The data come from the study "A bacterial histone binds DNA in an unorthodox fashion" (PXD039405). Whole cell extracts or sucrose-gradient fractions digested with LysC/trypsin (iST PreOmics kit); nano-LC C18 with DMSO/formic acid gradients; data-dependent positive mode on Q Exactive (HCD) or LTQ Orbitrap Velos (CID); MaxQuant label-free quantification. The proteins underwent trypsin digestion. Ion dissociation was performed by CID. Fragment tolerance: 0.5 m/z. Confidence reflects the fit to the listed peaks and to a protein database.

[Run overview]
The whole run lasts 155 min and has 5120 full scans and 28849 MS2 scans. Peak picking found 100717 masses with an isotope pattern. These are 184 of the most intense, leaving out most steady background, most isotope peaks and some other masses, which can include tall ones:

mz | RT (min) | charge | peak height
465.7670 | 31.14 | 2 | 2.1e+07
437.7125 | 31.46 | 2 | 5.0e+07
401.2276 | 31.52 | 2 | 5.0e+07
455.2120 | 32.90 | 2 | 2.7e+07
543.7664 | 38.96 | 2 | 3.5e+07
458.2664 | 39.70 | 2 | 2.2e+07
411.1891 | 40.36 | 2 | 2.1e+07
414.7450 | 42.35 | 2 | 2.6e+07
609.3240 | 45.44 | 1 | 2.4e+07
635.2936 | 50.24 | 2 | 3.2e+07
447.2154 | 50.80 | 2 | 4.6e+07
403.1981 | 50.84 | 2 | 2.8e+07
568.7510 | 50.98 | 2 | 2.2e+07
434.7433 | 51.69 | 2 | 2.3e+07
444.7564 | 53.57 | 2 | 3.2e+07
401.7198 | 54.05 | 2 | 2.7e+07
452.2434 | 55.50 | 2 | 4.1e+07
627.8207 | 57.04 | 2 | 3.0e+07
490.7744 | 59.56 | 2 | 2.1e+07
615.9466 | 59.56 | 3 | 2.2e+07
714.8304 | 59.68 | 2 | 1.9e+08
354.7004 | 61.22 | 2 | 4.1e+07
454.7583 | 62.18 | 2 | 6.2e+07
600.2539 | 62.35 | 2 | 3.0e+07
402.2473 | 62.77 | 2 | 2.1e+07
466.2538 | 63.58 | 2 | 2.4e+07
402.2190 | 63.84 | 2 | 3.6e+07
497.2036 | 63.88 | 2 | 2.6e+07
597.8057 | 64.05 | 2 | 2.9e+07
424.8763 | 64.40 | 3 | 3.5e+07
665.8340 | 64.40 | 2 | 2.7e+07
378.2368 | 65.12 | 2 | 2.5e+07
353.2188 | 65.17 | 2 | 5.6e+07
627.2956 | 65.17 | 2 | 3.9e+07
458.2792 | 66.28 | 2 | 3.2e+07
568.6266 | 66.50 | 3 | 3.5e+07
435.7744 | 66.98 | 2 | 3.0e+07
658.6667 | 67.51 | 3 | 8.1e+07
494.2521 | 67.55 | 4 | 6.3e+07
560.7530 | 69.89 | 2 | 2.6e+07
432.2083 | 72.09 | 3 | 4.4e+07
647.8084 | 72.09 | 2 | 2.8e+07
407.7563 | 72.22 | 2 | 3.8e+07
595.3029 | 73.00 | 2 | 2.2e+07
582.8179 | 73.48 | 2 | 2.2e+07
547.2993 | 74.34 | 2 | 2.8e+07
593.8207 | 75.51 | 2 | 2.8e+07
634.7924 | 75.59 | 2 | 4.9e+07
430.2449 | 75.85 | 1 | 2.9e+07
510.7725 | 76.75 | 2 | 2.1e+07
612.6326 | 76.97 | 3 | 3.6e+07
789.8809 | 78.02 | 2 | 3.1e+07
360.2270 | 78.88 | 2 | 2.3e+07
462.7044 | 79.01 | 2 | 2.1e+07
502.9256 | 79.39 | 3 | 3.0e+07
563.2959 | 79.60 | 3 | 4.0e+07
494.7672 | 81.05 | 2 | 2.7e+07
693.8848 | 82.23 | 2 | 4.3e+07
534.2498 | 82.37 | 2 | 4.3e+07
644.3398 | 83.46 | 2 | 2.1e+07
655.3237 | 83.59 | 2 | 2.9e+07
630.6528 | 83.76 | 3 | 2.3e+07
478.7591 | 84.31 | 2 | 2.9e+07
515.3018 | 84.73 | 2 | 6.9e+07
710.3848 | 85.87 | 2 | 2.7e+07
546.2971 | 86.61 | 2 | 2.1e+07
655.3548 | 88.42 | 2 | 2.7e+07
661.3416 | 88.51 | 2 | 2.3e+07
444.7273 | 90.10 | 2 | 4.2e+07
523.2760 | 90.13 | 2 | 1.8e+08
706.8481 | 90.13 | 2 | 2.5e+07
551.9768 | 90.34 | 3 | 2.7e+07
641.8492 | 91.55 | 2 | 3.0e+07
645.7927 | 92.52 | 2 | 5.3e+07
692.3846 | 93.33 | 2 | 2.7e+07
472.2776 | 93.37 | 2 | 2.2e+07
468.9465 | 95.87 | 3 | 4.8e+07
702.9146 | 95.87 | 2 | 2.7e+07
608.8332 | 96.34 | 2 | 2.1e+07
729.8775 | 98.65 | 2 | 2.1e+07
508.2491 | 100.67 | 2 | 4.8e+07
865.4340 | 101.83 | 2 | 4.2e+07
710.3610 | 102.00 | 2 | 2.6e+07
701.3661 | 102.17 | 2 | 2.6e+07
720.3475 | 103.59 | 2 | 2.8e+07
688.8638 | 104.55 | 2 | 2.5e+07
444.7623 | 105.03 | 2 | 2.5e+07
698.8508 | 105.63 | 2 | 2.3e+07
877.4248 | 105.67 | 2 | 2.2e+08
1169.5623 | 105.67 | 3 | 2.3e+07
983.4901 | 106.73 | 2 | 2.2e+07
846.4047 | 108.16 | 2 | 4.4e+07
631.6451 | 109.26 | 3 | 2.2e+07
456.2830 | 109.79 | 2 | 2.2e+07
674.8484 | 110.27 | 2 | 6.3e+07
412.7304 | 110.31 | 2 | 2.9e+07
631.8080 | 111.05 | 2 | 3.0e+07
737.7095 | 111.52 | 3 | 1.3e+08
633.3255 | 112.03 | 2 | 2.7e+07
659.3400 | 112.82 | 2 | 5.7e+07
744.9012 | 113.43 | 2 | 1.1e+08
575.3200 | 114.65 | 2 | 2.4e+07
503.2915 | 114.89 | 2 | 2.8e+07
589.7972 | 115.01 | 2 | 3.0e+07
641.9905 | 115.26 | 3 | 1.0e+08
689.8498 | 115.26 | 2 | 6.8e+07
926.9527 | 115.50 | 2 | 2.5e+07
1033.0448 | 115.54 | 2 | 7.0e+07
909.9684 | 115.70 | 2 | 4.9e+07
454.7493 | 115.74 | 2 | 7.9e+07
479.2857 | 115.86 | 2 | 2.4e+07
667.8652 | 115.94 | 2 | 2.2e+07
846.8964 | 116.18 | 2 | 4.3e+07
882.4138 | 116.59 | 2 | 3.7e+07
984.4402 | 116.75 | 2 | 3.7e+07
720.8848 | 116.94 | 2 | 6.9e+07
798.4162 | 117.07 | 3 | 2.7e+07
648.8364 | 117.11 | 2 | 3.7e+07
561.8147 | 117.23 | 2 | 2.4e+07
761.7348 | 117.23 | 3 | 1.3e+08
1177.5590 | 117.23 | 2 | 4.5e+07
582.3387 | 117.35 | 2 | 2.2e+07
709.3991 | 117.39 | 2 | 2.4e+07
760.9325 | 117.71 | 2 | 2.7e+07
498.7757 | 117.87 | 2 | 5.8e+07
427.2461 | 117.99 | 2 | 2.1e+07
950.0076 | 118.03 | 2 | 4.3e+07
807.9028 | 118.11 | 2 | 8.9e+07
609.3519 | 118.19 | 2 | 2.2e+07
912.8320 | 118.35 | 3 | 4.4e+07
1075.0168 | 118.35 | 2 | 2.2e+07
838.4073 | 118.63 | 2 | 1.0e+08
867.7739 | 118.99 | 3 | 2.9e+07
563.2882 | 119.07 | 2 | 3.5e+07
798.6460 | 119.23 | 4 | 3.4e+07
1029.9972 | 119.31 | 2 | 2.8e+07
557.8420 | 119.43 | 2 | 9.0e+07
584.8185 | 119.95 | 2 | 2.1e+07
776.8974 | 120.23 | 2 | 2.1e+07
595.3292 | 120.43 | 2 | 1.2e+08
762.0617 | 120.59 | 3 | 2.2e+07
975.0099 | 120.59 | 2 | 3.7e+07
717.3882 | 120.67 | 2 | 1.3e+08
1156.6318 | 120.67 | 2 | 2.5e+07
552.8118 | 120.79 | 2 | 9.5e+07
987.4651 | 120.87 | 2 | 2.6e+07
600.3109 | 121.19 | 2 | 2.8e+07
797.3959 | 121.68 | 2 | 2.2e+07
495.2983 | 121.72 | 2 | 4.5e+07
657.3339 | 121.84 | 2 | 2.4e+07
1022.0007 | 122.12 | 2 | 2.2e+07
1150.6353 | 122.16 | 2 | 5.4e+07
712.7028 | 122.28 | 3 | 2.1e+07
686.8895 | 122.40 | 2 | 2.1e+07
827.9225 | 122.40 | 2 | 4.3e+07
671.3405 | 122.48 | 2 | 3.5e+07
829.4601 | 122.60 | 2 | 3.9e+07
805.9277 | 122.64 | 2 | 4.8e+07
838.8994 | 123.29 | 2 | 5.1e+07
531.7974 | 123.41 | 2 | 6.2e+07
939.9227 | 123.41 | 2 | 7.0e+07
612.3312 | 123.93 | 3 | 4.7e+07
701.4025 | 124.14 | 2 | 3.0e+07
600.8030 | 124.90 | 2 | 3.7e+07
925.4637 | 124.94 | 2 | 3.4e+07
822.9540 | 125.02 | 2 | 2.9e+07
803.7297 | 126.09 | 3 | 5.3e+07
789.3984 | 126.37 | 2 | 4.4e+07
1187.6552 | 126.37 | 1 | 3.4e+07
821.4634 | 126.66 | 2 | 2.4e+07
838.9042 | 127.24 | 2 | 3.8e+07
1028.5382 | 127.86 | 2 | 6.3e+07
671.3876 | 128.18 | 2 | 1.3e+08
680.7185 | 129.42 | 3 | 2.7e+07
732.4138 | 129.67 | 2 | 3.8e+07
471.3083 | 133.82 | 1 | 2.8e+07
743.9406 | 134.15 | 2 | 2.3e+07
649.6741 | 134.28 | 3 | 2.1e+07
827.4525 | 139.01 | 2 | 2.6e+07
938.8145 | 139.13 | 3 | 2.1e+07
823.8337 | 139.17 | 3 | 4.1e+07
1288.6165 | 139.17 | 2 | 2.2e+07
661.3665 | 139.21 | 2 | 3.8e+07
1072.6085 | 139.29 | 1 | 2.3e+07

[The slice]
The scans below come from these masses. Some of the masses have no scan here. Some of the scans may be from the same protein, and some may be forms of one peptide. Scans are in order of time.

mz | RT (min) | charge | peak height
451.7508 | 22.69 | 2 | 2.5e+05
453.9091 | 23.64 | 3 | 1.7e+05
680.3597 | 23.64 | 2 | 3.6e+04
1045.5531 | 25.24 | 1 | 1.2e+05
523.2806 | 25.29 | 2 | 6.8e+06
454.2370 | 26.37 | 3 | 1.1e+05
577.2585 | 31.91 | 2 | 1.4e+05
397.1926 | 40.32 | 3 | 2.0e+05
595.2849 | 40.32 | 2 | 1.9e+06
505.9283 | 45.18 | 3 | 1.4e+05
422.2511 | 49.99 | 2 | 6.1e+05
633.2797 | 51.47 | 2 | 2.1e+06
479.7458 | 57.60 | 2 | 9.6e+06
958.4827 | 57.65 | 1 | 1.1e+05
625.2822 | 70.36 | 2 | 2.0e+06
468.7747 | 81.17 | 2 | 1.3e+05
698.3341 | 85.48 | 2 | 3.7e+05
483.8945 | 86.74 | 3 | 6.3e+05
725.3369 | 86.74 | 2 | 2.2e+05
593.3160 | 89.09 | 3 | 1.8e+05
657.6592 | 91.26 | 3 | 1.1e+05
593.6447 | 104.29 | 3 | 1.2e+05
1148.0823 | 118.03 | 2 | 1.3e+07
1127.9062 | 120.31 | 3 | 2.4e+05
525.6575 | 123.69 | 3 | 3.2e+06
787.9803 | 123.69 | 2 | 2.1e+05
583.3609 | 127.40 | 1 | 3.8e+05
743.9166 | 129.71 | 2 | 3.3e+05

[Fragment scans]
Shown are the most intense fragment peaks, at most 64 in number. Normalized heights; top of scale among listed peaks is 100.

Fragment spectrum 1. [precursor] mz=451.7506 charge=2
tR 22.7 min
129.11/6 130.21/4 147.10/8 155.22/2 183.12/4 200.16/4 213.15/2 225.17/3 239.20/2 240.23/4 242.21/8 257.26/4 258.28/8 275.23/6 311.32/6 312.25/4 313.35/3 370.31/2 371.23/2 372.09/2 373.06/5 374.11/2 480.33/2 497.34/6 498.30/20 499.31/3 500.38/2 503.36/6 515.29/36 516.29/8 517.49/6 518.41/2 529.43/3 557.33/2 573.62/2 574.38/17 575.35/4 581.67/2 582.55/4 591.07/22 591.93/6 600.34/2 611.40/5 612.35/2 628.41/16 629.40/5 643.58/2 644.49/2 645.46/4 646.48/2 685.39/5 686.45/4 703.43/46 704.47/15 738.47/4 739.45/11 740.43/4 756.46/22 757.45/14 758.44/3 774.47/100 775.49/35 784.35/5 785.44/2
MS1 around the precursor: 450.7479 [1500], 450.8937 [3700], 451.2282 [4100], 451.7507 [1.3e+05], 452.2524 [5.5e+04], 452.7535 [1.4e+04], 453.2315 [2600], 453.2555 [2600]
What it could be:
  KAEADIQK, 99%
From: Ribosome-recycling factor (frr, P61302)
Fragment assignments:
774.47 y7+
703.43 y6+
515.29 b5+
775.49 y7+ isotope
756.46 b7+
498.30 b5-NH3+
574.38 y5+
628.41 b6+
704.47 y6+ isotope
739.45 b7-NH3+
258.28 y2-NH3+ or b5++
147.10 y1+
516.29 b5+ isotope
503.36 y4+
497.34 b5-H2O+
275.23 y2+
129.11 y1-H2O+
311.32 b3-H2O+
611.40 b6-NH3+
685.39 y6-H2O+
629.40 b6+ isotope
575.35 y5+ isotope
257.26 y2-H2O+
183.12 b2-NH3+
740.43 b7-NH3+ isotope
200.16 b2+
738.47 b7-H2O+
499.31 b5-NH3+ isotope
612.35 b6-NH3+ isotope

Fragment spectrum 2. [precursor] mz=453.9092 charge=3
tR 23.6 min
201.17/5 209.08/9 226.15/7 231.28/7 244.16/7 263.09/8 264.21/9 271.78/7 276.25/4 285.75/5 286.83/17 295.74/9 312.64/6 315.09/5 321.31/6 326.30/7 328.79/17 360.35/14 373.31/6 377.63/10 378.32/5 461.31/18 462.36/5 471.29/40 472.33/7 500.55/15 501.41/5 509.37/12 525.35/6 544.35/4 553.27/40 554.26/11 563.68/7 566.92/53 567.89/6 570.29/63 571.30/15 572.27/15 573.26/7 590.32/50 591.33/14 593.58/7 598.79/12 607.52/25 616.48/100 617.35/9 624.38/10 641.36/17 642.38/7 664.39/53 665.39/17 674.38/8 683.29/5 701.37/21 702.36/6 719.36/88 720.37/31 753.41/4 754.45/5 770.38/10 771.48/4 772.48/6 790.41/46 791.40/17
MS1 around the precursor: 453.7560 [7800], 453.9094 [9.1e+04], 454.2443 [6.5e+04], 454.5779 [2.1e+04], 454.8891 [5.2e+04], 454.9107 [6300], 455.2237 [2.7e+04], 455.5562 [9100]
What it could be:
  KVDQVAEEK(+57.02)EK, 70%
From: Ribosome-recycling factor (frr, P61302), if the peptide is right
Fragment assignments:
616.48 y10++
719.36 y5+
570.29 b5+
566.92 y9++
590.32 y4+
790.41 y6+
471.29 b4+
720.37 y5+ isotope
607.52 b10++ or y10-H2O++
701.37 y5-H2O+
461.31 y3+
641.36 b6+
791.40 y6+ isotope
571.30 b5+ isotope
360.35 y5++
591.33 y4+ isotope
509.37 y8++
598.79 b10-NH3++ or b10-H2O++
770.38 b7+
624.38 b6-NH3+
264.21 y6+++
295.74 y4++
642.38 b6+ isotope
472.33 b4+ isotope
321.31 b6++
285.75 b5++
462.36 y3+ isotope
753.41 b7-NH3+
771.48 b7+ isotope
276.25 y2+

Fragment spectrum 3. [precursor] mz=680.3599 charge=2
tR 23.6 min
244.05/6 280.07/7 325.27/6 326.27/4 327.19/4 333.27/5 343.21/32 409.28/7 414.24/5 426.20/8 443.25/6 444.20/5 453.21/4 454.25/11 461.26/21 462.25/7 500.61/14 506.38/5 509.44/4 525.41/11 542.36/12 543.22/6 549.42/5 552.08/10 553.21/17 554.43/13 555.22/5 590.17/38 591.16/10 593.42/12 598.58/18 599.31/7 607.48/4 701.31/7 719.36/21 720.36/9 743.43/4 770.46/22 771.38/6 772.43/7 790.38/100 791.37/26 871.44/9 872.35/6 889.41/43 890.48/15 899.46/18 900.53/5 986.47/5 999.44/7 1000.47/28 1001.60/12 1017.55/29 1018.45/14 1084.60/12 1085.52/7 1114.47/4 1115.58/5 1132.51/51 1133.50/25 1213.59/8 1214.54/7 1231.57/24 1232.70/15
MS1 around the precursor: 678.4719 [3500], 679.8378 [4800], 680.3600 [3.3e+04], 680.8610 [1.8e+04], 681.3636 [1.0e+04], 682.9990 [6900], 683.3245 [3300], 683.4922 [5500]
What it could be:
  KVDQVAEEK(+57.02)EK, 70%
From: Ribosome-recycling factor (frr, P61302), if the peptide is right
Fragment assignments:
790.38 y6+
1132.51 y9+
889.41 y7+
590.17 y4+
343.21 b3+
1017.55 y8+
1000.47 y8-NH3+
791.37 y6+ isotope
1133.50 y9+ isotope
1231.57 y10+
770.46 b7+
461.26 y3+
719.36 y5+
899.46 b8+
553.21 b5-NH3+
890.48 y7+ isotope
1232.70 y10+ isotope
1018.45 y8+ isotope
542.36 a5+
1001.60 y8-NH3+ isotope
1084.60 b9+
454.25 b4-NH3+
591.16 y4+ isotope
871.44 y7-H2O+ or a8+
720.36 y5+ isotope
1213.59 b10+
999.44 y8-H2O+
1085.52 b9+ isotope
772.43 y6-H2O+
701.31 y5-H2O+
462.25 y3+ isotope
325.27 b3-H2O+
771.38 b7+ isotope
1115.58 y9-NH3+
900.53 b8+ isotope
509.44 y8++
453.21 b4-H2O+
1114.47 y9-H2O+

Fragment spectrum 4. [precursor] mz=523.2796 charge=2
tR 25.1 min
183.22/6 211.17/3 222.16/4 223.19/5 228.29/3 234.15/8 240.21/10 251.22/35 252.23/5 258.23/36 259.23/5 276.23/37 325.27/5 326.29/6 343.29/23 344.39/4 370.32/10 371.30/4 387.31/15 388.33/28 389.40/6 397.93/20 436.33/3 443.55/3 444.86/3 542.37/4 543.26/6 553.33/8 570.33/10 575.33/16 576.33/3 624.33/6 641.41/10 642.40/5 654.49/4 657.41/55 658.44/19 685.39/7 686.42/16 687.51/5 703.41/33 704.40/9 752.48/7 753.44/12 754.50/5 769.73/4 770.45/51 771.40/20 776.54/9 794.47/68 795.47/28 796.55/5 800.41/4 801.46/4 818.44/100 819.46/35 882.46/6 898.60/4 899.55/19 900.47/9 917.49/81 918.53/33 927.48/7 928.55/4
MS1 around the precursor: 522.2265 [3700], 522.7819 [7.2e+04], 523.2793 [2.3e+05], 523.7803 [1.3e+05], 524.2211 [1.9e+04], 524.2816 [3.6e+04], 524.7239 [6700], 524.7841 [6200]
What it could be:
  KVDQVAEEK, 99%
From: Ribosome-recycling factor (frr, P61302)
Fragment assignments:
818.44 y7+
917.49 y8+
770.45 b7+
276.23 y2+
258.23 y2-H2O+
819.46 y7+ isotope
703.41 y6+
918.53 y8+ isotope
343.29 b3+
771.40 b7+ isotope
899.55 b8+
686.42 y6-NH3+
575.33 y5+
387.31 y3-H2O+
753.44 b7-NH3+
570.33 b5+
641.41 b6+
704.40 y6+ isotope
553.33 b5-NH3+
685.39 y6-H2O+
752.48 b7-H2O+
624.33 b6-NH3+
882.46 b8-NH3+
326.29 b3-NH3+
642.40 b6+ isotope
325.27 b3-H2O+
687.51 y6-NH3+ isotope
754.50 b7-NH3+ isotope
801.46 y7-NH3+
542.37 a5+
800.41 y7-H2O+
576.33 y5+ isotope
211.17 b2-NH3+
228.29 b2+

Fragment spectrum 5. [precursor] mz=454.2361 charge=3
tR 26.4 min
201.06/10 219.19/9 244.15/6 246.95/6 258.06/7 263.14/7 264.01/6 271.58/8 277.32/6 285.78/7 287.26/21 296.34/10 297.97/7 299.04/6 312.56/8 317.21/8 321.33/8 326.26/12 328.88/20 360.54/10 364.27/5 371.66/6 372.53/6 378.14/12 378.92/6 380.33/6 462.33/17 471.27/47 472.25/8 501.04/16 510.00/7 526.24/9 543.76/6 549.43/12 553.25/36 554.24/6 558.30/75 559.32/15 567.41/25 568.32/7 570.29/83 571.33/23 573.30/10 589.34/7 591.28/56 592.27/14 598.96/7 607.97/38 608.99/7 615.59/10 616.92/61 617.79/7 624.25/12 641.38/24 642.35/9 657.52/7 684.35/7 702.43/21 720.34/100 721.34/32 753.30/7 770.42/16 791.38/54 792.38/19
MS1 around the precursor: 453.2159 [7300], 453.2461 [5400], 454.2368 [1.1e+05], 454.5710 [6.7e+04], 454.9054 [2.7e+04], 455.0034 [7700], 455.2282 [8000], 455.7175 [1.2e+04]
Relative to scan 4, this peptide measures about 315.14 Da heavier. Shared peaks include scan 4's b5+, b6+ and b7+. Shifted by that mass: scan 4's y2+ to 591.28 (y4+ here).
What it could be:
  KVDQVAEEK(+58.01)EK, 75%
From: Ribosome-recycling factor (frr, P61302), if the peptide is right
Fragment assignments:
720.34 y5+
570.29 b5+
616.92 y10++
591.28 y4+
791.38 y6+
471.27 b4+
607.97 b10++
721.34 y5+ isotope
567.41 y9++
641.38 b6+
571.33 b5+ isotope
792.38 y6+ isotope
462.33 y3+
770.42 b7+
592.27 y4+ isotope
326.26 b3-NH3+
360.54 y5++
573.30 y4-H2O+
296.34 y4++
642.35 b6+ isotope
472.25 b4+ isotope
321.33 b6++
510.00 y8++
285.78 b5++

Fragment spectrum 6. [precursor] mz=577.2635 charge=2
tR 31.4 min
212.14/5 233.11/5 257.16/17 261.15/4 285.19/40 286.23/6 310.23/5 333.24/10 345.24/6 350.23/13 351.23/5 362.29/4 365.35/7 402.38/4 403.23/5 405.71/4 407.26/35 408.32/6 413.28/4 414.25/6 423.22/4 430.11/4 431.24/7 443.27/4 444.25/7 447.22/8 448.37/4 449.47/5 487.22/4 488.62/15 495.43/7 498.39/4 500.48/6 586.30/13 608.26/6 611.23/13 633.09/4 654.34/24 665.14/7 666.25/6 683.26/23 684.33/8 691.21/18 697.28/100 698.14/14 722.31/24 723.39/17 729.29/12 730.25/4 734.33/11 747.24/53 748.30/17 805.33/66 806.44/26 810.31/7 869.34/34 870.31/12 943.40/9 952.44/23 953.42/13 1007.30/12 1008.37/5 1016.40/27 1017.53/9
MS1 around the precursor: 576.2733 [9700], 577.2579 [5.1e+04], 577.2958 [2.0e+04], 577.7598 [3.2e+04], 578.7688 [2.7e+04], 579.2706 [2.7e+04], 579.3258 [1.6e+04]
What it could be:
  HFM(+15.99)NSNPYK, 90%
From: Putative carboxypeptidase (Bd1776, Q6MM67)
Fragment assignments:
747.24 b6+
285.19 b2+
407.26 y3+
869.34 y7+
1016.40 y8+
722.31 y6+
748.30 b6+ isotope
257.16 a2+
729.29 b6-H2O+
870.31 y7+ isotope
1007.30 b8+
1017.53 y8+ isotope
608.26 y5+
408.32 y3+ isotope
1008.37 b8+ isotope
310.23 y2+
261.15 y4++
633.09 b5+

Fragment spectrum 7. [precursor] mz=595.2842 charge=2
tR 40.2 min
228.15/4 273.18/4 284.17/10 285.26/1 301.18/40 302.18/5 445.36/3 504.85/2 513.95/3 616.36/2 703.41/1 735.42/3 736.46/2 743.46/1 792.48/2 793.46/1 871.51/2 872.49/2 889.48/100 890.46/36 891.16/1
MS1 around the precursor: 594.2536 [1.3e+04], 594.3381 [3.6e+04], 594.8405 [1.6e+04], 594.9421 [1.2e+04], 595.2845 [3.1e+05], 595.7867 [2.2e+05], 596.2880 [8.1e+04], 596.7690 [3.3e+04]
What it could be:
  YHPGPFAGSEK, 90%
From: Putative carboxypeptidase (Bd1776, Q6MM67)
Fragment assignments:
889.48 y9+
301.18 b2+
890.46 y9+ isotope
284.17 b2-NH3+
273.18 a2+
735.42 y7+
445.36 y9++
513.95 y10++
792.48 y8+
871.51 y9-H2O+
793.46 y8+ isotope

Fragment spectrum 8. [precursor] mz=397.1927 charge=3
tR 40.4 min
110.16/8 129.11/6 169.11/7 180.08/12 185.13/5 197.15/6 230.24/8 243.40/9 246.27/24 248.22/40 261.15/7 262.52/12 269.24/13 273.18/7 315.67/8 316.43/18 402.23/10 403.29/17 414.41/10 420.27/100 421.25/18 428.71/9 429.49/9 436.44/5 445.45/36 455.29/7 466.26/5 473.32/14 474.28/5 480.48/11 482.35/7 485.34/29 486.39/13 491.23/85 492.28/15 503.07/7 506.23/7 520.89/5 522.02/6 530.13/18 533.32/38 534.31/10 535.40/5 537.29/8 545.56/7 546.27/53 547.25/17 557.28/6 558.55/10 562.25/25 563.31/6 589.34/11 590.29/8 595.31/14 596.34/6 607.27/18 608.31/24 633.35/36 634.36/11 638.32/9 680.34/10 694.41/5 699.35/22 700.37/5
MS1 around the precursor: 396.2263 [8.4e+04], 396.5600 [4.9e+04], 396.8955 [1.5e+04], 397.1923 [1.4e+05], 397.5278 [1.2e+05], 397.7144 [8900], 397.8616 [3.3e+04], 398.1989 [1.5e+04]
What it could be:
  YHPGPFAGSEK, 99%
From: Putative carboxypeptidase (Bd1776, Q6MM67)
Fragment assignments:
420.27 y4+
491.23 y5+
445.45 y9++
246.27 y5++
699.35 b6+
421.25 y4+ isotope
403.29 y4-NH3+
492.28 y5+ isotope
414.41 b8++
402.23 y4-H2O+
638.32 y6+
110.16 imm H
455.29 b4+
273.18 a2+
129.11 y1-H2O+
700.37 b6+ isotope

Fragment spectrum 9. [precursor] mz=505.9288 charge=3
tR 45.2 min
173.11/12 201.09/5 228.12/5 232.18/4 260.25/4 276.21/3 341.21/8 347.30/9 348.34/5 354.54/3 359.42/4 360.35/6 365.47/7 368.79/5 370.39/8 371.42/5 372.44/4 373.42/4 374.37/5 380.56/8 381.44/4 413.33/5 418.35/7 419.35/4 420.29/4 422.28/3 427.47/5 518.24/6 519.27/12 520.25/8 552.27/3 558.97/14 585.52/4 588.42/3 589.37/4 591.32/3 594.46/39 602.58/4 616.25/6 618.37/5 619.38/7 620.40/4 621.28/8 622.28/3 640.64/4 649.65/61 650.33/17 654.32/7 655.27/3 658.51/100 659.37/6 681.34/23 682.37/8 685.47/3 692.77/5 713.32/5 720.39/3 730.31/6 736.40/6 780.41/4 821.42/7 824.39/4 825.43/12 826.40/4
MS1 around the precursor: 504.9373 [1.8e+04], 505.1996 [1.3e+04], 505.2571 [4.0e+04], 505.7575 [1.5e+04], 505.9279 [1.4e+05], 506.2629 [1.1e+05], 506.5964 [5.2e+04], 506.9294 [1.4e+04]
What it could be:
  SLQAHQAVYSHFK, 99%
From: D,D-heptose 1,7-bisphosphate phosphatase (hisB, Q6MJ42)
Fragment assignments:
658.51 y11++
594.46 y10++
681.34 y5+
558.97 y9++
173.11 a2+
519.27 b5-H2O+
682.37 y5+ isotope
518.24 y4+
736.40 b7+
201.09 b2+
780.41 y6+

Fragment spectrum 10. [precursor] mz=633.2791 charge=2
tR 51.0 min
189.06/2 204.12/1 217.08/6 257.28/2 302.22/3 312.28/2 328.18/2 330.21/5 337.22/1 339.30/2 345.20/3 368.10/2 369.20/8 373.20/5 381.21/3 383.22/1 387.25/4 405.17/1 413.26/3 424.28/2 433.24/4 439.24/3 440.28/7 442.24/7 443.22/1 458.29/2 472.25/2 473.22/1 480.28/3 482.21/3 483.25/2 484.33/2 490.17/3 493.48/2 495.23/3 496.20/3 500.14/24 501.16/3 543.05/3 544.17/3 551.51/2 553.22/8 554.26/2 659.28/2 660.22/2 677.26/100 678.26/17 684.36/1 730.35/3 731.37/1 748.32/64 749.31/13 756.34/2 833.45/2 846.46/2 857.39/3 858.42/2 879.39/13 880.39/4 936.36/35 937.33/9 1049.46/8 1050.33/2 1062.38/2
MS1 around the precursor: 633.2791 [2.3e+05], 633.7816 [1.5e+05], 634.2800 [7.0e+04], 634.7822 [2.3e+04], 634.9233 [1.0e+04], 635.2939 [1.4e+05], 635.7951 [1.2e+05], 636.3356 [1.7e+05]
What it could be:
  SELGMAPM(+15.99)NDGK, 99%
From: Ribosome-recycling factor (frr, P61302)
Fragment assignments:
677.26 y6+
748.32 y7+
936.36 y9+
500.14 b5-H2O+
678.26 y6+ isotope
879.39 y8+
749.31 y7+ isotope
937.33 y9+ isotope
1049.46 y10+
369.20 b4-H2O+
440.28 y8++
217.08 b2+
330.21 b3+
387.25 b4+
880.39 y8+ isotope
433.24 y4+
490.17 a5+
730.35 y7-H2O+
1050.33 y10+ isotope
312.28 b3-H2O+
659.28 y6-H2O+
1062.38 b10+
204.12 y2+

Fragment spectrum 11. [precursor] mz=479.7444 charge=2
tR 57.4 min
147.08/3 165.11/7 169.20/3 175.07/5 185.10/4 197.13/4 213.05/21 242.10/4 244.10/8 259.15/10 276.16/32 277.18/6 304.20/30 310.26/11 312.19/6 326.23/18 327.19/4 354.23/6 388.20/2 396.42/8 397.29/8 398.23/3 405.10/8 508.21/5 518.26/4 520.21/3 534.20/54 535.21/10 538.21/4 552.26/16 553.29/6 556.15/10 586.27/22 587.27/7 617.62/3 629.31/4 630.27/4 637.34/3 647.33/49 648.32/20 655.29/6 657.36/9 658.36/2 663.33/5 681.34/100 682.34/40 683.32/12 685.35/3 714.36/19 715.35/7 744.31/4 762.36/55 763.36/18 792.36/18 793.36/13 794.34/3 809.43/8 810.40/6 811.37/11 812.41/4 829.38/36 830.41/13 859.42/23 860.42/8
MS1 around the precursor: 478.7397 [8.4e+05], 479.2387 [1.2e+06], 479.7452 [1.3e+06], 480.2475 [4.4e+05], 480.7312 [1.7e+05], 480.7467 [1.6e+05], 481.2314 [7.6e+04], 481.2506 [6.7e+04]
What it could be:
  VPDLTEER, 99%
From: Ribosome-recycling factor (frr, P61302)
Fragment assignments:
762.36 y6+
534.20 y4+
647.33 y5+
304.20 y2+
859.42 y7+
648.32 y5+ isotope
763.36 y6+ isotope
535.21 y4+ isotope
860.42 y7+ isotope
312.19 b3+
655.29 b6+
175.07 y1+
508.21 b5-H2O+
197.13 b2+
630.27 y5-NH3+
744.31 y6-H2O+
629.31 y5-H2O+
637.34 b6-H2O+
169.20 a2+

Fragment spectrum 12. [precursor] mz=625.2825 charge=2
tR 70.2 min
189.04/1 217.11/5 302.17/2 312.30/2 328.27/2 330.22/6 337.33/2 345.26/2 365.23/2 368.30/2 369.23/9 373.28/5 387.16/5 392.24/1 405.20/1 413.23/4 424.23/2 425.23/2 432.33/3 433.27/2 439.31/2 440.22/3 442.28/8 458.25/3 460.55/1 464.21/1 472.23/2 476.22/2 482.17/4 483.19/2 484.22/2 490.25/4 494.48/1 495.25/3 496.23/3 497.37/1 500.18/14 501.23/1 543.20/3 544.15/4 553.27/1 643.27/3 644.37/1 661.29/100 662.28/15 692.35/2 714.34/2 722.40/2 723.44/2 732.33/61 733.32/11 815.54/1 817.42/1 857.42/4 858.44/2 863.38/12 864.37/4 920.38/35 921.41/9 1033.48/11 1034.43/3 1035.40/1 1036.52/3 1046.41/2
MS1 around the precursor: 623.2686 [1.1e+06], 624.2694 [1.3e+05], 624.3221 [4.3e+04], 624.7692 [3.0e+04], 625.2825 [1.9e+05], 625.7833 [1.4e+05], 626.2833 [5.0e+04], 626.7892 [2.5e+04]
Compared with scan 10, this peptide measures about 15.99 Da lighter. Recurring here: that scan's b2+, b3+ and b4+. Moved by the same mass, divided by the ion's charge: scan 10's b10+ to 1046.41, y6+ to 661.29, y7+ to 732.33, y8+ to 863.38, y8++ to 432.33.
What it could be:
  SELGMAPMNDGK, 99%
From: Ribosome-recycling factor (frr, P61302)
Fragment assignments:
661.29 y6+
732.33 y7+
920.38 y9+
662.28 y6+ isotope
500.18 b5-H2O+
863.38 y8+
1033.48 y10+
733.32 y7+ isotope
369.23 b4-H2O+
921.41 y9+ isotope
330.22 b3+
387.16 b4+
217.11 b2+
490.25 a5+
864.37 y8+ isotope
1034.43 y10+ isotope
432.33 y8++
643.27 y6-H2O+
714.34 y7-H2O+
1046.41 b10+
501.23 b5-H2O+ isotope

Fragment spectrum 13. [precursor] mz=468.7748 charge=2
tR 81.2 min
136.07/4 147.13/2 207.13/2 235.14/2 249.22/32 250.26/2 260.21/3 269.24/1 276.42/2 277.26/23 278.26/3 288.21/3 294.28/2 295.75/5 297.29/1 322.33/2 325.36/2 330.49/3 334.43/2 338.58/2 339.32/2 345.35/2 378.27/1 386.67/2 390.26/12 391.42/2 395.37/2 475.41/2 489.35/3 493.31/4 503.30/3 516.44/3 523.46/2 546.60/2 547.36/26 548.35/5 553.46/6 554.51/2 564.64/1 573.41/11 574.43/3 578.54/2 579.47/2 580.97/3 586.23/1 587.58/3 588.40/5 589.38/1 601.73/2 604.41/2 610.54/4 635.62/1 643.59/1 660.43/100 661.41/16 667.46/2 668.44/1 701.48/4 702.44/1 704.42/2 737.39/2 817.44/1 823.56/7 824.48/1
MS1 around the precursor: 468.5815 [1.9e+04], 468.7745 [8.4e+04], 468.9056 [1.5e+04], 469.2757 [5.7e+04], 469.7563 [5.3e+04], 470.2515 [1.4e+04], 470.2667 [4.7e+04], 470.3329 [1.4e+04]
What it could be:
  LYLLASEK, 99%
From: D,D-heptose 1,7-bisphosphate phosphatase (hisB, Q6MJ42)
Fragment assignments:
660.43 y6+
249.22 a2+
547.36 y5+
277.26 b2+
390.26 b3+
823.56 y7+
548.35 y5+ isotope
136.07 imm Y
503.30 b4+
260.21 b2-NH3+
574.43 b5+
391.42 b3+ isotope
824.48 y7+ isotope

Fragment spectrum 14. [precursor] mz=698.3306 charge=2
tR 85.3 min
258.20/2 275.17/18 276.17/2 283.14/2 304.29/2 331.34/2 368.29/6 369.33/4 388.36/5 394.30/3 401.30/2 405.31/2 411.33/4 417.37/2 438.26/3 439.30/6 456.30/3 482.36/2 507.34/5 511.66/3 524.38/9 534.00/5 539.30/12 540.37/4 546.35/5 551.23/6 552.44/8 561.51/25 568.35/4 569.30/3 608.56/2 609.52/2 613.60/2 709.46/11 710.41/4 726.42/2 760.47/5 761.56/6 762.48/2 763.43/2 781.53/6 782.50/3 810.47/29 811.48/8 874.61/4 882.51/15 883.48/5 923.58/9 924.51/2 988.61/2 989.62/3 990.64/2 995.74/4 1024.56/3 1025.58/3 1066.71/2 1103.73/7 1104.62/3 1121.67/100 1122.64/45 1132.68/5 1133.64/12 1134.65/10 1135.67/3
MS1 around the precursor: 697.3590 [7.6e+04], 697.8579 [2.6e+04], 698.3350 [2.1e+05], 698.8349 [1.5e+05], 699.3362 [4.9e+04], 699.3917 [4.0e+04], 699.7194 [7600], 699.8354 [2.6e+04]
What it could be:
  NC(+57.02)PTLTYEIER, 99%
From: Putative carboxypeptidase (Bd1776, Q6MM67)
Fragment assignments:
1121.67 y9+
1122.64 y9+ isotope
810.47 y6+
561.51 y9++
275.17 b2+
709.46 y5+
923.58 y7+
811.48 y6+ isotope
552.44 y9-H2O++
1103.73 y9-H2O+
546.35 y4+
568.35 b5-H2O+
710.41 y5+ isotope
456.30 b4-NH3+
1024.56 y8+
1025.58 y8+ isotope
258.20 b2-NH3+
924.51 y7+ isotope
417.37 y3+
304.29 y2+

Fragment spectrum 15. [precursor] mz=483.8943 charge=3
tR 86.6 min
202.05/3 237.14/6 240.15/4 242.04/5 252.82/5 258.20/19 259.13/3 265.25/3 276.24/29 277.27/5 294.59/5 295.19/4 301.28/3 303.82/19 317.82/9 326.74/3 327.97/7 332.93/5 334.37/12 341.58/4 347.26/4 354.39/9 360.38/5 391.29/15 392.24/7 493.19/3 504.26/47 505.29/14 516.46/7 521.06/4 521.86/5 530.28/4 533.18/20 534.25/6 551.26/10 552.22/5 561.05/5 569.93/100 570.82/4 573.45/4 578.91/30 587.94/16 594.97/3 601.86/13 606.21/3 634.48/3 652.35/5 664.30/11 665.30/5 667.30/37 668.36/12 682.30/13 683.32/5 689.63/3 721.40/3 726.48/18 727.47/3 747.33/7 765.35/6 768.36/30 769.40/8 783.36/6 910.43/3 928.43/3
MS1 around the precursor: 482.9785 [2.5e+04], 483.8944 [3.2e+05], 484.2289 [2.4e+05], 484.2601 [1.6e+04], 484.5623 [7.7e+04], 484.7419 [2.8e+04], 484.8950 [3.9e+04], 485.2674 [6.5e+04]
What it could be:
  ENHGLMTYLDEK, 99%
From: Putative carboxypeptidase (Bd1776, Q6MM67)
Fragment assignments:
504.26 y4+
667.30 y5+
578.91 b10-H2O++
768.36 y6+
276.24 y2+ or b5++
533.18 b5-H2O+
258.20 y2-H2O+
587.94 b10++
391.29 y3+
505.29 y4+ isotope
682.30 b6+
668.36 y5+ isotope
334.37 y5++
664.30 b6-H2O+
551.26 b5+
769.40 y6+ isotope
783.36 b7+
765.35 b7-H2O+
552.22 b5+ isotope
683.32 b6+ isotope
530.28 b9++
928.43 b8-H2O+

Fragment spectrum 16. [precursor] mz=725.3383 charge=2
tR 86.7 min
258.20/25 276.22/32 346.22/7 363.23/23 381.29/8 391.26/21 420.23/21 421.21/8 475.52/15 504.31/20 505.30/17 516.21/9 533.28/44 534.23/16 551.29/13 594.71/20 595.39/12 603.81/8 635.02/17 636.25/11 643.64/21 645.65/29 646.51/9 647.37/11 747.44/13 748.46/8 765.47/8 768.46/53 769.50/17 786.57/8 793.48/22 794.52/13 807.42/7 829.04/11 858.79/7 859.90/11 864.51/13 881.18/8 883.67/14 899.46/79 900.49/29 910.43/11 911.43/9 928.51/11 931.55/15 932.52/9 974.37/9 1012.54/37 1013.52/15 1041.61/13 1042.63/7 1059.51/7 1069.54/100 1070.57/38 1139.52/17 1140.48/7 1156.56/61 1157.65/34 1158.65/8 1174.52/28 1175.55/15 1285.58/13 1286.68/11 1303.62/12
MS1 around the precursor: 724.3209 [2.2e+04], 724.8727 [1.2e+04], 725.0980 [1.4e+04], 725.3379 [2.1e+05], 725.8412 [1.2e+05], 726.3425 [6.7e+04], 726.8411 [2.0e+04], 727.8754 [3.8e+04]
The same neutral mass as scan 15, in a different charge state and at about the same time. The peaks in common include scan 15's b5+, y3+, y4+ and y6+.
What it could be:
  ENHGLMTYLDEK, 99%
From: Putative carboxypeptidase (Bd1776, Q6MM67)
Fragment assignments:
1069.54 y9+
899.46 y7+
1156.56 b10-H2O+
768.46 y6+
533.28 b5-H2O+
1070.57 y9+ isotope
1012.54 y8+
1157.65 b10-H2O+ isotope
276.22 y2+
900.49 y7+ isotope
1174.52 b10+
258.20 y2-H2O+
363.23 b3-H2O+
420.23 b4-H2O+
391.26 y3+
504.31 y4+
769.50 y6+ isotope
1175.55 b10+ isotope
1013.52 y8+ isotope
551.29 b5+
1285.58 b11-H2O+
1041.61 b9-H2O+
1303.62 b11+
928.51 b8-H2O+
1286.68 b11-H2O+ isotope
381.29 b3+
603.81 y10++
765.47 b7-H2O+
1059.51 b9+

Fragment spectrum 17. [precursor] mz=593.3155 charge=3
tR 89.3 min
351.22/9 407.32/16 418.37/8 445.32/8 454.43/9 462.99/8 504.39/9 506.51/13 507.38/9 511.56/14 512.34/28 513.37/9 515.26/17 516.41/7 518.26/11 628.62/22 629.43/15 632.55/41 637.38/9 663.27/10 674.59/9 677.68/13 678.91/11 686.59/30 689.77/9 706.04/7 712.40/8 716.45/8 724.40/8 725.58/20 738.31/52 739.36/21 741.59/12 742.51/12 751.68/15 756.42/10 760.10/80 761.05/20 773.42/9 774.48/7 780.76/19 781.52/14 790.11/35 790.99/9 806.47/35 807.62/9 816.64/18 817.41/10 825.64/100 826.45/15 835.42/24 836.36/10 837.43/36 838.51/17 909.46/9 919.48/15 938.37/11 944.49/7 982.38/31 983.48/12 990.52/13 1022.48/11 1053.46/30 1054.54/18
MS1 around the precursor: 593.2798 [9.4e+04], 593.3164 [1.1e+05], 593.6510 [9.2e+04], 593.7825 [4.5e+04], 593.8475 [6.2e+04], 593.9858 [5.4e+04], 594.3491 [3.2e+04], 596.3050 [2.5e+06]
Compared with scan 1, the neutral mass is about 875.44 Da heavier. The peaks in common include scan 1's b5+ and b7+. Moved by the same mass: that scan's y1+ to 1022.48 (y8+ here).
What it could be:
  KAEADIQK(+57.02)VTDDFIK, 75%
From: Ribosome-recycling factor (frr, P61302), if the peptide is right
Fragment assignments:
825.64 y14++
760.10 b13++
738.31 y6+
632.55 y10++
837.43 y7+
790.11 y13++
686.59 b12++
739.36 y6+ isotope
725.58 y12++
816.64 b14++ or y14-H2O++
838.51 y7+ isotope
515.26 b5+
407.32 y3+
1022.48 y8+
756.42 b7+
637.38 y5+
716.45 y12-H2O++
516.41 b5+ isotope

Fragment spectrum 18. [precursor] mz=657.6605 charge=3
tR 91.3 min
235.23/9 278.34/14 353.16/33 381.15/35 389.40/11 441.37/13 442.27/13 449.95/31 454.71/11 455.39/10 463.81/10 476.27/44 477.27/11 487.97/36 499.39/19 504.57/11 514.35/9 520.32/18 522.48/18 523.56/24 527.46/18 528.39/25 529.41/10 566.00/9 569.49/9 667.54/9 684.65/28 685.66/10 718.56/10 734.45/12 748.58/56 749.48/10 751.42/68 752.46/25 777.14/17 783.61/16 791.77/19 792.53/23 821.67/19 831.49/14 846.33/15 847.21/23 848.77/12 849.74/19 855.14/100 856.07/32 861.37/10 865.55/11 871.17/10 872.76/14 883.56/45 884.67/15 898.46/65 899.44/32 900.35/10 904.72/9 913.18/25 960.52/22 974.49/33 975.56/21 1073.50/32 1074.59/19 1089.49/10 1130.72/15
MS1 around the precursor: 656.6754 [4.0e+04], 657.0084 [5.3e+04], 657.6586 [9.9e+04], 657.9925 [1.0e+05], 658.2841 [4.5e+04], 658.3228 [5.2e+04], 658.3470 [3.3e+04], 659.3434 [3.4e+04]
What it could be:
  YVTRPEDLVM(+15.99)FQSNQK, 99%
From: D,D-heptose 1,7-bisphosphate phosphatase (hisB, Q6MJ42)
Fragment assignments:
855.14 y14++
751.42 y6+
898.46 y7+
748.58 b12++
476.27 y4+
487.97 b8++
974.49 b8+
1073.50 b9+
899.44 y7+ isotope
449.95 y7++
684.65 b11++
752.46 y6+ isotope
913.18 b15++
975.56 b8+ isotope
1074.59 b9+ isotope
499.39 y8++
520.32 b4+
477.27 y4+ isotope
861.37 b7+
904.72 y15++
235.23 a2+

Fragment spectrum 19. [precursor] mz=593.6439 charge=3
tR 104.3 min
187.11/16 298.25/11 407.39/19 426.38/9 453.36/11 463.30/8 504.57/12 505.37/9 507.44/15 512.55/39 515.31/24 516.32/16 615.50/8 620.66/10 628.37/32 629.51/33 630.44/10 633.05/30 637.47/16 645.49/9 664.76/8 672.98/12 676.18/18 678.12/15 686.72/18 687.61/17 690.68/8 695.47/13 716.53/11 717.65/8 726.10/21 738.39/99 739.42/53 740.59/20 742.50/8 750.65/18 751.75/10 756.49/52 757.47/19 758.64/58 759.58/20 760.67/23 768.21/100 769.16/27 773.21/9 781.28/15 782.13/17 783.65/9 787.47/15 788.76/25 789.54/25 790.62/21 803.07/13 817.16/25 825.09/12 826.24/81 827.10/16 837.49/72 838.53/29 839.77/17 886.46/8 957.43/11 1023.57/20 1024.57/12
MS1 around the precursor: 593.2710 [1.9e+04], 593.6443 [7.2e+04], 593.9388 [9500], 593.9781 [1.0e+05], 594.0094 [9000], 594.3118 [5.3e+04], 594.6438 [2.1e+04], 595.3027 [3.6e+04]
Compared with scan 1, this peptide measures about 876.42 Da heavier. Shared peaks include that scan's b5+, b6+ and b7+. Moved by the same mass: that scan's y1+ to 1023.57 (y8+ here).
What it could be:
  KAEADIQK(+58.01)VTDDFIK, 75%
From: Ribosome-recycling factor (frr, P61302), if the peptide is right
Fragment assignments:
738.39 y6+
826.24 y14++
837.49 y7+
739.42 y6+ isotope
756.49 b7+
512.55 y8++
629.51 b11++
628.37 b6+
633.05 y10++
838.53 y7+ isotope
817.16 b14++ or y14-H2O++
515.31 b5+
760.67 b13++
726.10 y12++
1023.57 y8+
407.39 y3+
757.47 b7+ isotope
637.47 y5+
1024.57 y8+ isotope
690.68 y11++

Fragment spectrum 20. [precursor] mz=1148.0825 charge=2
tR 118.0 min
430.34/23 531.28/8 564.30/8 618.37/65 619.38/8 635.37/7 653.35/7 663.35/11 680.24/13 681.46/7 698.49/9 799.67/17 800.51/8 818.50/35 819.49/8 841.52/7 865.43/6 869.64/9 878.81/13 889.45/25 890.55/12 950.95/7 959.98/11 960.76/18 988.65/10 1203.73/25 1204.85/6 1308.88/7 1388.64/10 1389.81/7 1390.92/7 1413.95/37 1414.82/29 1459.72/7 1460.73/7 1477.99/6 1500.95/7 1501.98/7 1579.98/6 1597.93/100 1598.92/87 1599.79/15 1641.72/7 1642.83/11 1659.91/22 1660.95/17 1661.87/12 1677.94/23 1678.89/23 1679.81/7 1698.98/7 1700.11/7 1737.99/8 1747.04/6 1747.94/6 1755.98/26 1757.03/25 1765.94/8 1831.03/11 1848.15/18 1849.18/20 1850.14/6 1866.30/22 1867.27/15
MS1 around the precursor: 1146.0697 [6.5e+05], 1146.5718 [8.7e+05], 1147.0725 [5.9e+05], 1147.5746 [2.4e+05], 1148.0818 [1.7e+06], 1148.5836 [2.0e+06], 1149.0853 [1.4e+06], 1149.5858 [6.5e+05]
What it could be:
  VNYYGTPSPLSQVASISTPDAK, 99%
From: Ribosome-recycling factor (frr, P61302)
Fragment assignments:
1597.93 y16+
1598.92 y16+ isotope
618.37 y6+
1413.95 y14+
818.50 y8+
1414.82 y14+ isotope
1755.98 y18+
889.45 y9+
1203.73 y12+
1757.03 y18+ isotope
430.34 y4+
1678.89 b16+ isotope
1677.94 b16+
1659.91 b16-H2O+
799.67 y16++
878.81 y18++
680.24 b6-H2O+
890.55 y9+ isotope
959.98 y19++
988.65 y10+
869.64 y18-H2O++
698.49 b6+
619.38 y6+ isotope
819.49 y8+ isotope
531.28 y5+
1737.99 y18-H2O+
1459.72 b14-H2O+
1700.11 y17+ isotope
1501.98 y15+ isotope
1698.98 y17+
1500.95 y15+
865.43 b8-NH3+
1579.98 y16-H2O+
1477.99 b14+
1747.04 b17-H2O+
1204.85 y12+ isotope

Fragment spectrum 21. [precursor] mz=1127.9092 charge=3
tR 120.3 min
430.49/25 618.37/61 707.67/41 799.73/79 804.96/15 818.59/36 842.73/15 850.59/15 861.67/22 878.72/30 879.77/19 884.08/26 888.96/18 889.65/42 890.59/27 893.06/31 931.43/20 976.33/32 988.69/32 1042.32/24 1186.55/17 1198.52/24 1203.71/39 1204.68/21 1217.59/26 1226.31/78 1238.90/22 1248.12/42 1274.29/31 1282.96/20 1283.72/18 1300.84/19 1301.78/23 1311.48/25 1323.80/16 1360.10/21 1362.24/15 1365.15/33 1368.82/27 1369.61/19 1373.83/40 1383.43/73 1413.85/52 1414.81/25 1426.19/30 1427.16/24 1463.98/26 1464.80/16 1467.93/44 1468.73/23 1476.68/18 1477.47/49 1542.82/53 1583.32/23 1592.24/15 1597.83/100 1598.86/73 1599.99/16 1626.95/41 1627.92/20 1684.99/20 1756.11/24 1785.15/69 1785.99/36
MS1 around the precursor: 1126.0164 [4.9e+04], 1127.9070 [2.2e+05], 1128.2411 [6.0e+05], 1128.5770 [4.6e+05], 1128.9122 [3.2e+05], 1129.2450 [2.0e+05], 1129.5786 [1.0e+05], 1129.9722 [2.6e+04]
Against scan 20, the neutral mass is about 1086.56 Da heavier. The peaks in common include scan 20's y9+, y10+, y12+, y14+, y16+, y16++, y18+ and y18++. Shifted by that mass: scan 20's b6+ to 1785.15 (b16+ here).
What it could be:
  AQVSM(+15.99)LDGIRVNYYGTPSPLSQVASISTPDAK, 99%
From: Ribosome-recycling factor (frr, P61302)
Fragment assignments:
1597.83 y16+
799.73 y16++
1226.31 y23++
1598.86 y16+ isotope
1785.15 b16+
618.37 y6+
1413.85 y14+
1467.93 b28-H2O++
889.65 y9+
707.67 y14++
1626.95 b14+
1373.83 b26-H2O++
1203.71 y12+
1785.99 b16+ isotope
818.59 y8+ or b8+
976.33 b18-H2O++
988.69 y10+
893.06 b16++
878.72 y18++
1426.19 b27++
890.59 y9+ isotope
1368.82 y26++
884.08 b16-H2O++
1463.98 b13+
1311.48 y25++
430.49 y4+
1414.81 y14+ isotope
1756.11 y18+
1204.68 y12+ isotope
1282.96 b24++ or y24++
931.43 b9+
1627.92 b14+ isotope
1300.84 b12+
1186.55 b11+ or y12-NH3+
1464.80 b13+ isotope
1592.24 y30++
842.73 b15++

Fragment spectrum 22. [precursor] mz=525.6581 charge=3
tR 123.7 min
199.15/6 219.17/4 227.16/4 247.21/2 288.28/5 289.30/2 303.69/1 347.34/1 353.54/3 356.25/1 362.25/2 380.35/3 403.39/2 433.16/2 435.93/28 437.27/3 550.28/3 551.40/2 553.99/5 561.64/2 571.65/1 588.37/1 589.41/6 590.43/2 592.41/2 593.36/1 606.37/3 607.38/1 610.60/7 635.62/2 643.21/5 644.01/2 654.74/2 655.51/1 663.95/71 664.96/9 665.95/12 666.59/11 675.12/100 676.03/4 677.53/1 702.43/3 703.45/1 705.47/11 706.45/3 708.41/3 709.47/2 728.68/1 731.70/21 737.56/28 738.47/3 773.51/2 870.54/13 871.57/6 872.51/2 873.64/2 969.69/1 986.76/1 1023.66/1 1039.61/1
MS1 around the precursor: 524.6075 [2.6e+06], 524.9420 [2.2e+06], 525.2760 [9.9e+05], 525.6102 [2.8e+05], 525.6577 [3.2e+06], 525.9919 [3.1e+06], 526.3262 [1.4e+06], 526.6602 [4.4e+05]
What it could be:
  IIEIHVPAILESLK, 99%
From: Putative carboxypeptidase (Bd1776, Q6MM67)
Fragment assignments:
675.12 y12++
435.93 y8++
731.70 y13++
870.54 y8+
665.95 y12-H2O++
705.47 b6+
610.60 y11++
199.15 a2+
871.57 y8+ isotope
589.41 y5+
553.99 y10++
227.16 b2+
550.28 b10++
606.37 b5+
437.27 b8++
706.45 b6+ isotope
702.43 y6+
873.64 b8+
590.43 y5+ isotope
773.51 y7+
703.45 y6+ isotope
607.38 b5+ isotope

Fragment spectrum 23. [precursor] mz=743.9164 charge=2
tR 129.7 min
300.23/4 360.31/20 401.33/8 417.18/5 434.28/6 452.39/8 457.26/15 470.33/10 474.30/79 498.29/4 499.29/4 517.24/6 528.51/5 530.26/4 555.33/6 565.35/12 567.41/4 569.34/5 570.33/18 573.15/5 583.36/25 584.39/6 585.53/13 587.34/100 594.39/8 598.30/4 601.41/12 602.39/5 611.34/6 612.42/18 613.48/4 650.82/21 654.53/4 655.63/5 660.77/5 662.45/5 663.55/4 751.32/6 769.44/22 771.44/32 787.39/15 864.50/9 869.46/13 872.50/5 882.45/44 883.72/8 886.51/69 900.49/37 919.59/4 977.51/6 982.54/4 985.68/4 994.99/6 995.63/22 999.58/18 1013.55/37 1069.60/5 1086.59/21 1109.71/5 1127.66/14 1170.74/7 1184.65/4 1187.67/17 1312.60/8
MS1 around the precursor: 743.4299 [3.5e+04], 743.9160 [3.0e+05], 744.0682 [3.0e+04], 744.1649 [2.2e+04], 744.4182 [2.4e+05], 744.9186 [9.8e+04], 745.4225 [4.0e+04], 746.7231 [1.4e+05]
What it could be:
  SVLTSLDAILNGQR, 99%
From: D,D-heptose 1,7-bisphosphate phosphatase (hisB, Q6MJ42)
Fragment assignments:
587.34 y5+
474.30 y4+
886.51 y8+
882.45 b9-H2O+
900.49 b9+
1013.55 b10+
771.44 y7+
583.36 b6-H2O+
995.63 b10-H2O+
769.44 b8-H2O+
650.82 y12++
1086.59 y10+
360.31 y3+
999.58 y9+
570.33 y5-NH3+
1187.67 y11+
457.26 y4-NH3+
787.39 b8+
1127.66 b11+
585.53 y11-H2O++
869.46 y8-NH3+
601.41 b6+
470.33 b5-H2O+
594.39 y11++
1312.60 b13+
401.33 b4+
872.50 a9+
1109.71 b11-H2O+
1069.60 y10-NH3+
602.39 b6+ isotope
569.34 y5-H2O+
985.68 a10+
1184.65 b12+
982.54 y9-NH3+
300.23 b3+

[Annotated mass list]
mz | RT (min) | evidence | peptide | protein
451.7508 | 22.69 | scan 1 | KAEADIQK | frr
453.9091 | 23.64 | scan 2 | KVDQVAEEK(+57.02)EK (uncertain) | frr, if the peptide is right
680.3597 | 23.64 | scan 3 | KVDQVAEEK(+57.02)EK (uncertain) | frr, if the peptide is right
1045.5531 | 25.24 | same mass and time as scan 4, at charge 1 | KVDQVAEEK | frr
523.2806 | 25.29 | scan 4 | KVDQVAEEK | frr
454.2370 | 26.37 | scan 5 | KVDQVAEEK(+58.01)EK (uncertain) | frr, if the peptide is right
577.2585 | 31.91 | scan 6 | HFM(+15.99)NSNPYK | Putative carboxypeptidase (Q6MM67)
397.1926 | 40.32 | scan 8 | YHPGPFAGSEK | Putative carboxypeptidase (Q6MM67)
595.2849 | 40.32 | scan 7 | YHPGPFAGSEK | Putative carboxypeptidase (Q6MM67)
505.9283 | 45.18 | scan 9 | SLQAHQAVYSHFK | hisB
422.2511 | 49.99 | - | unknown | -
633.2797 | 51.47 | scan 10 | SELGMAPM(+15.99)NDGK | frr
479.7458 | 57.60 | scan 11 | VPDLTEER | frr
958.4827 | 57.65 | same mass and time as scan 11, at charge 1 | VPDLTEER | frr
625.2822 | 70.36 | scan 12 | SELGMAPMNDGK | frr
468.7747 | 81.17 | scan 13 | LYLLASEK | hisB
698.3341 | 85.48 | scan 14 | NC(+57.02)PTLTYEIER | Putative carboxypeptidase (Q6MM67)
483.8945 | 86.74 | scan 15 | ENHGLMTYLDEK | Putative carboxypeptidase (Q6MM67)
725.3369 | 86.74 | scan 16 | ENHGLMTYLDEK | Putative carboxypeptidase (Q6MM67)
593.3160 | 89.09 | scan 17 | KAEADIQK(+57.02)VTDDFIK (uncertain) | frr, if the peptide is right
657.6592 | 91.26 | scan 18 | YVTRPEDLVM(+15.99)FQSNQK | hisB
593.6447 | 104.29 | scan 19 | KAEADIQK(+58.01)VTDDFIK (uncertain) | frr, if the peptide is right
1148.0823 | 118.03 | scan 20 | VNYYGTPSPLSQVASISTPDAK | frr
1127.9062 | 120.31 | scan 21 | AQVSM(+15.99)LDGIRVNYYGTPSPLSQVASISTPDAK | frr
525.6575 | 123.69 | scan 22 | IIEIHVPAILESLK | Putative carboxypeptidase (Q6MM67)
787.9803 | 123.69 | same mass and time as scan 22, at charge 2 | IIEIHVPAILESLK | Putative carboxypeptidase (Q6MM67)
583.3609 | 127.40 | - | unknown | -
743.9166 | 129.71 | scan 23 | SVLTSLDAILNGQR | hisB

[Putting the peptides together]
- Scans 1, 4, 10, 11, 12, 20 and 21: 6 peptides of Ribosome-recycling factor (frr, P61302). These scans cover residues 33-64, 86-97, 103-110, 156-163 and 171-179 of its 186 residues. Scans 2, 3, 5, 17 and 19 may belong here too.
- Scans 6, 7, 8, 14, 15, 16 and 22: 5 peptides of Putative carboxypeptidase (Bd1776, Q6MM67). These scans cover residues 50-58, 103-125, 182-192 and 199-212 of its 215 residues.
- Scans 9, 13, 18 and 23: 4 peptides of D,D-heptose 1,7-bisphosphate phosphatase (hisB, Q6MJ42). These scans cover residues 60-89, 289-296 and 303-315 of its 327 residues.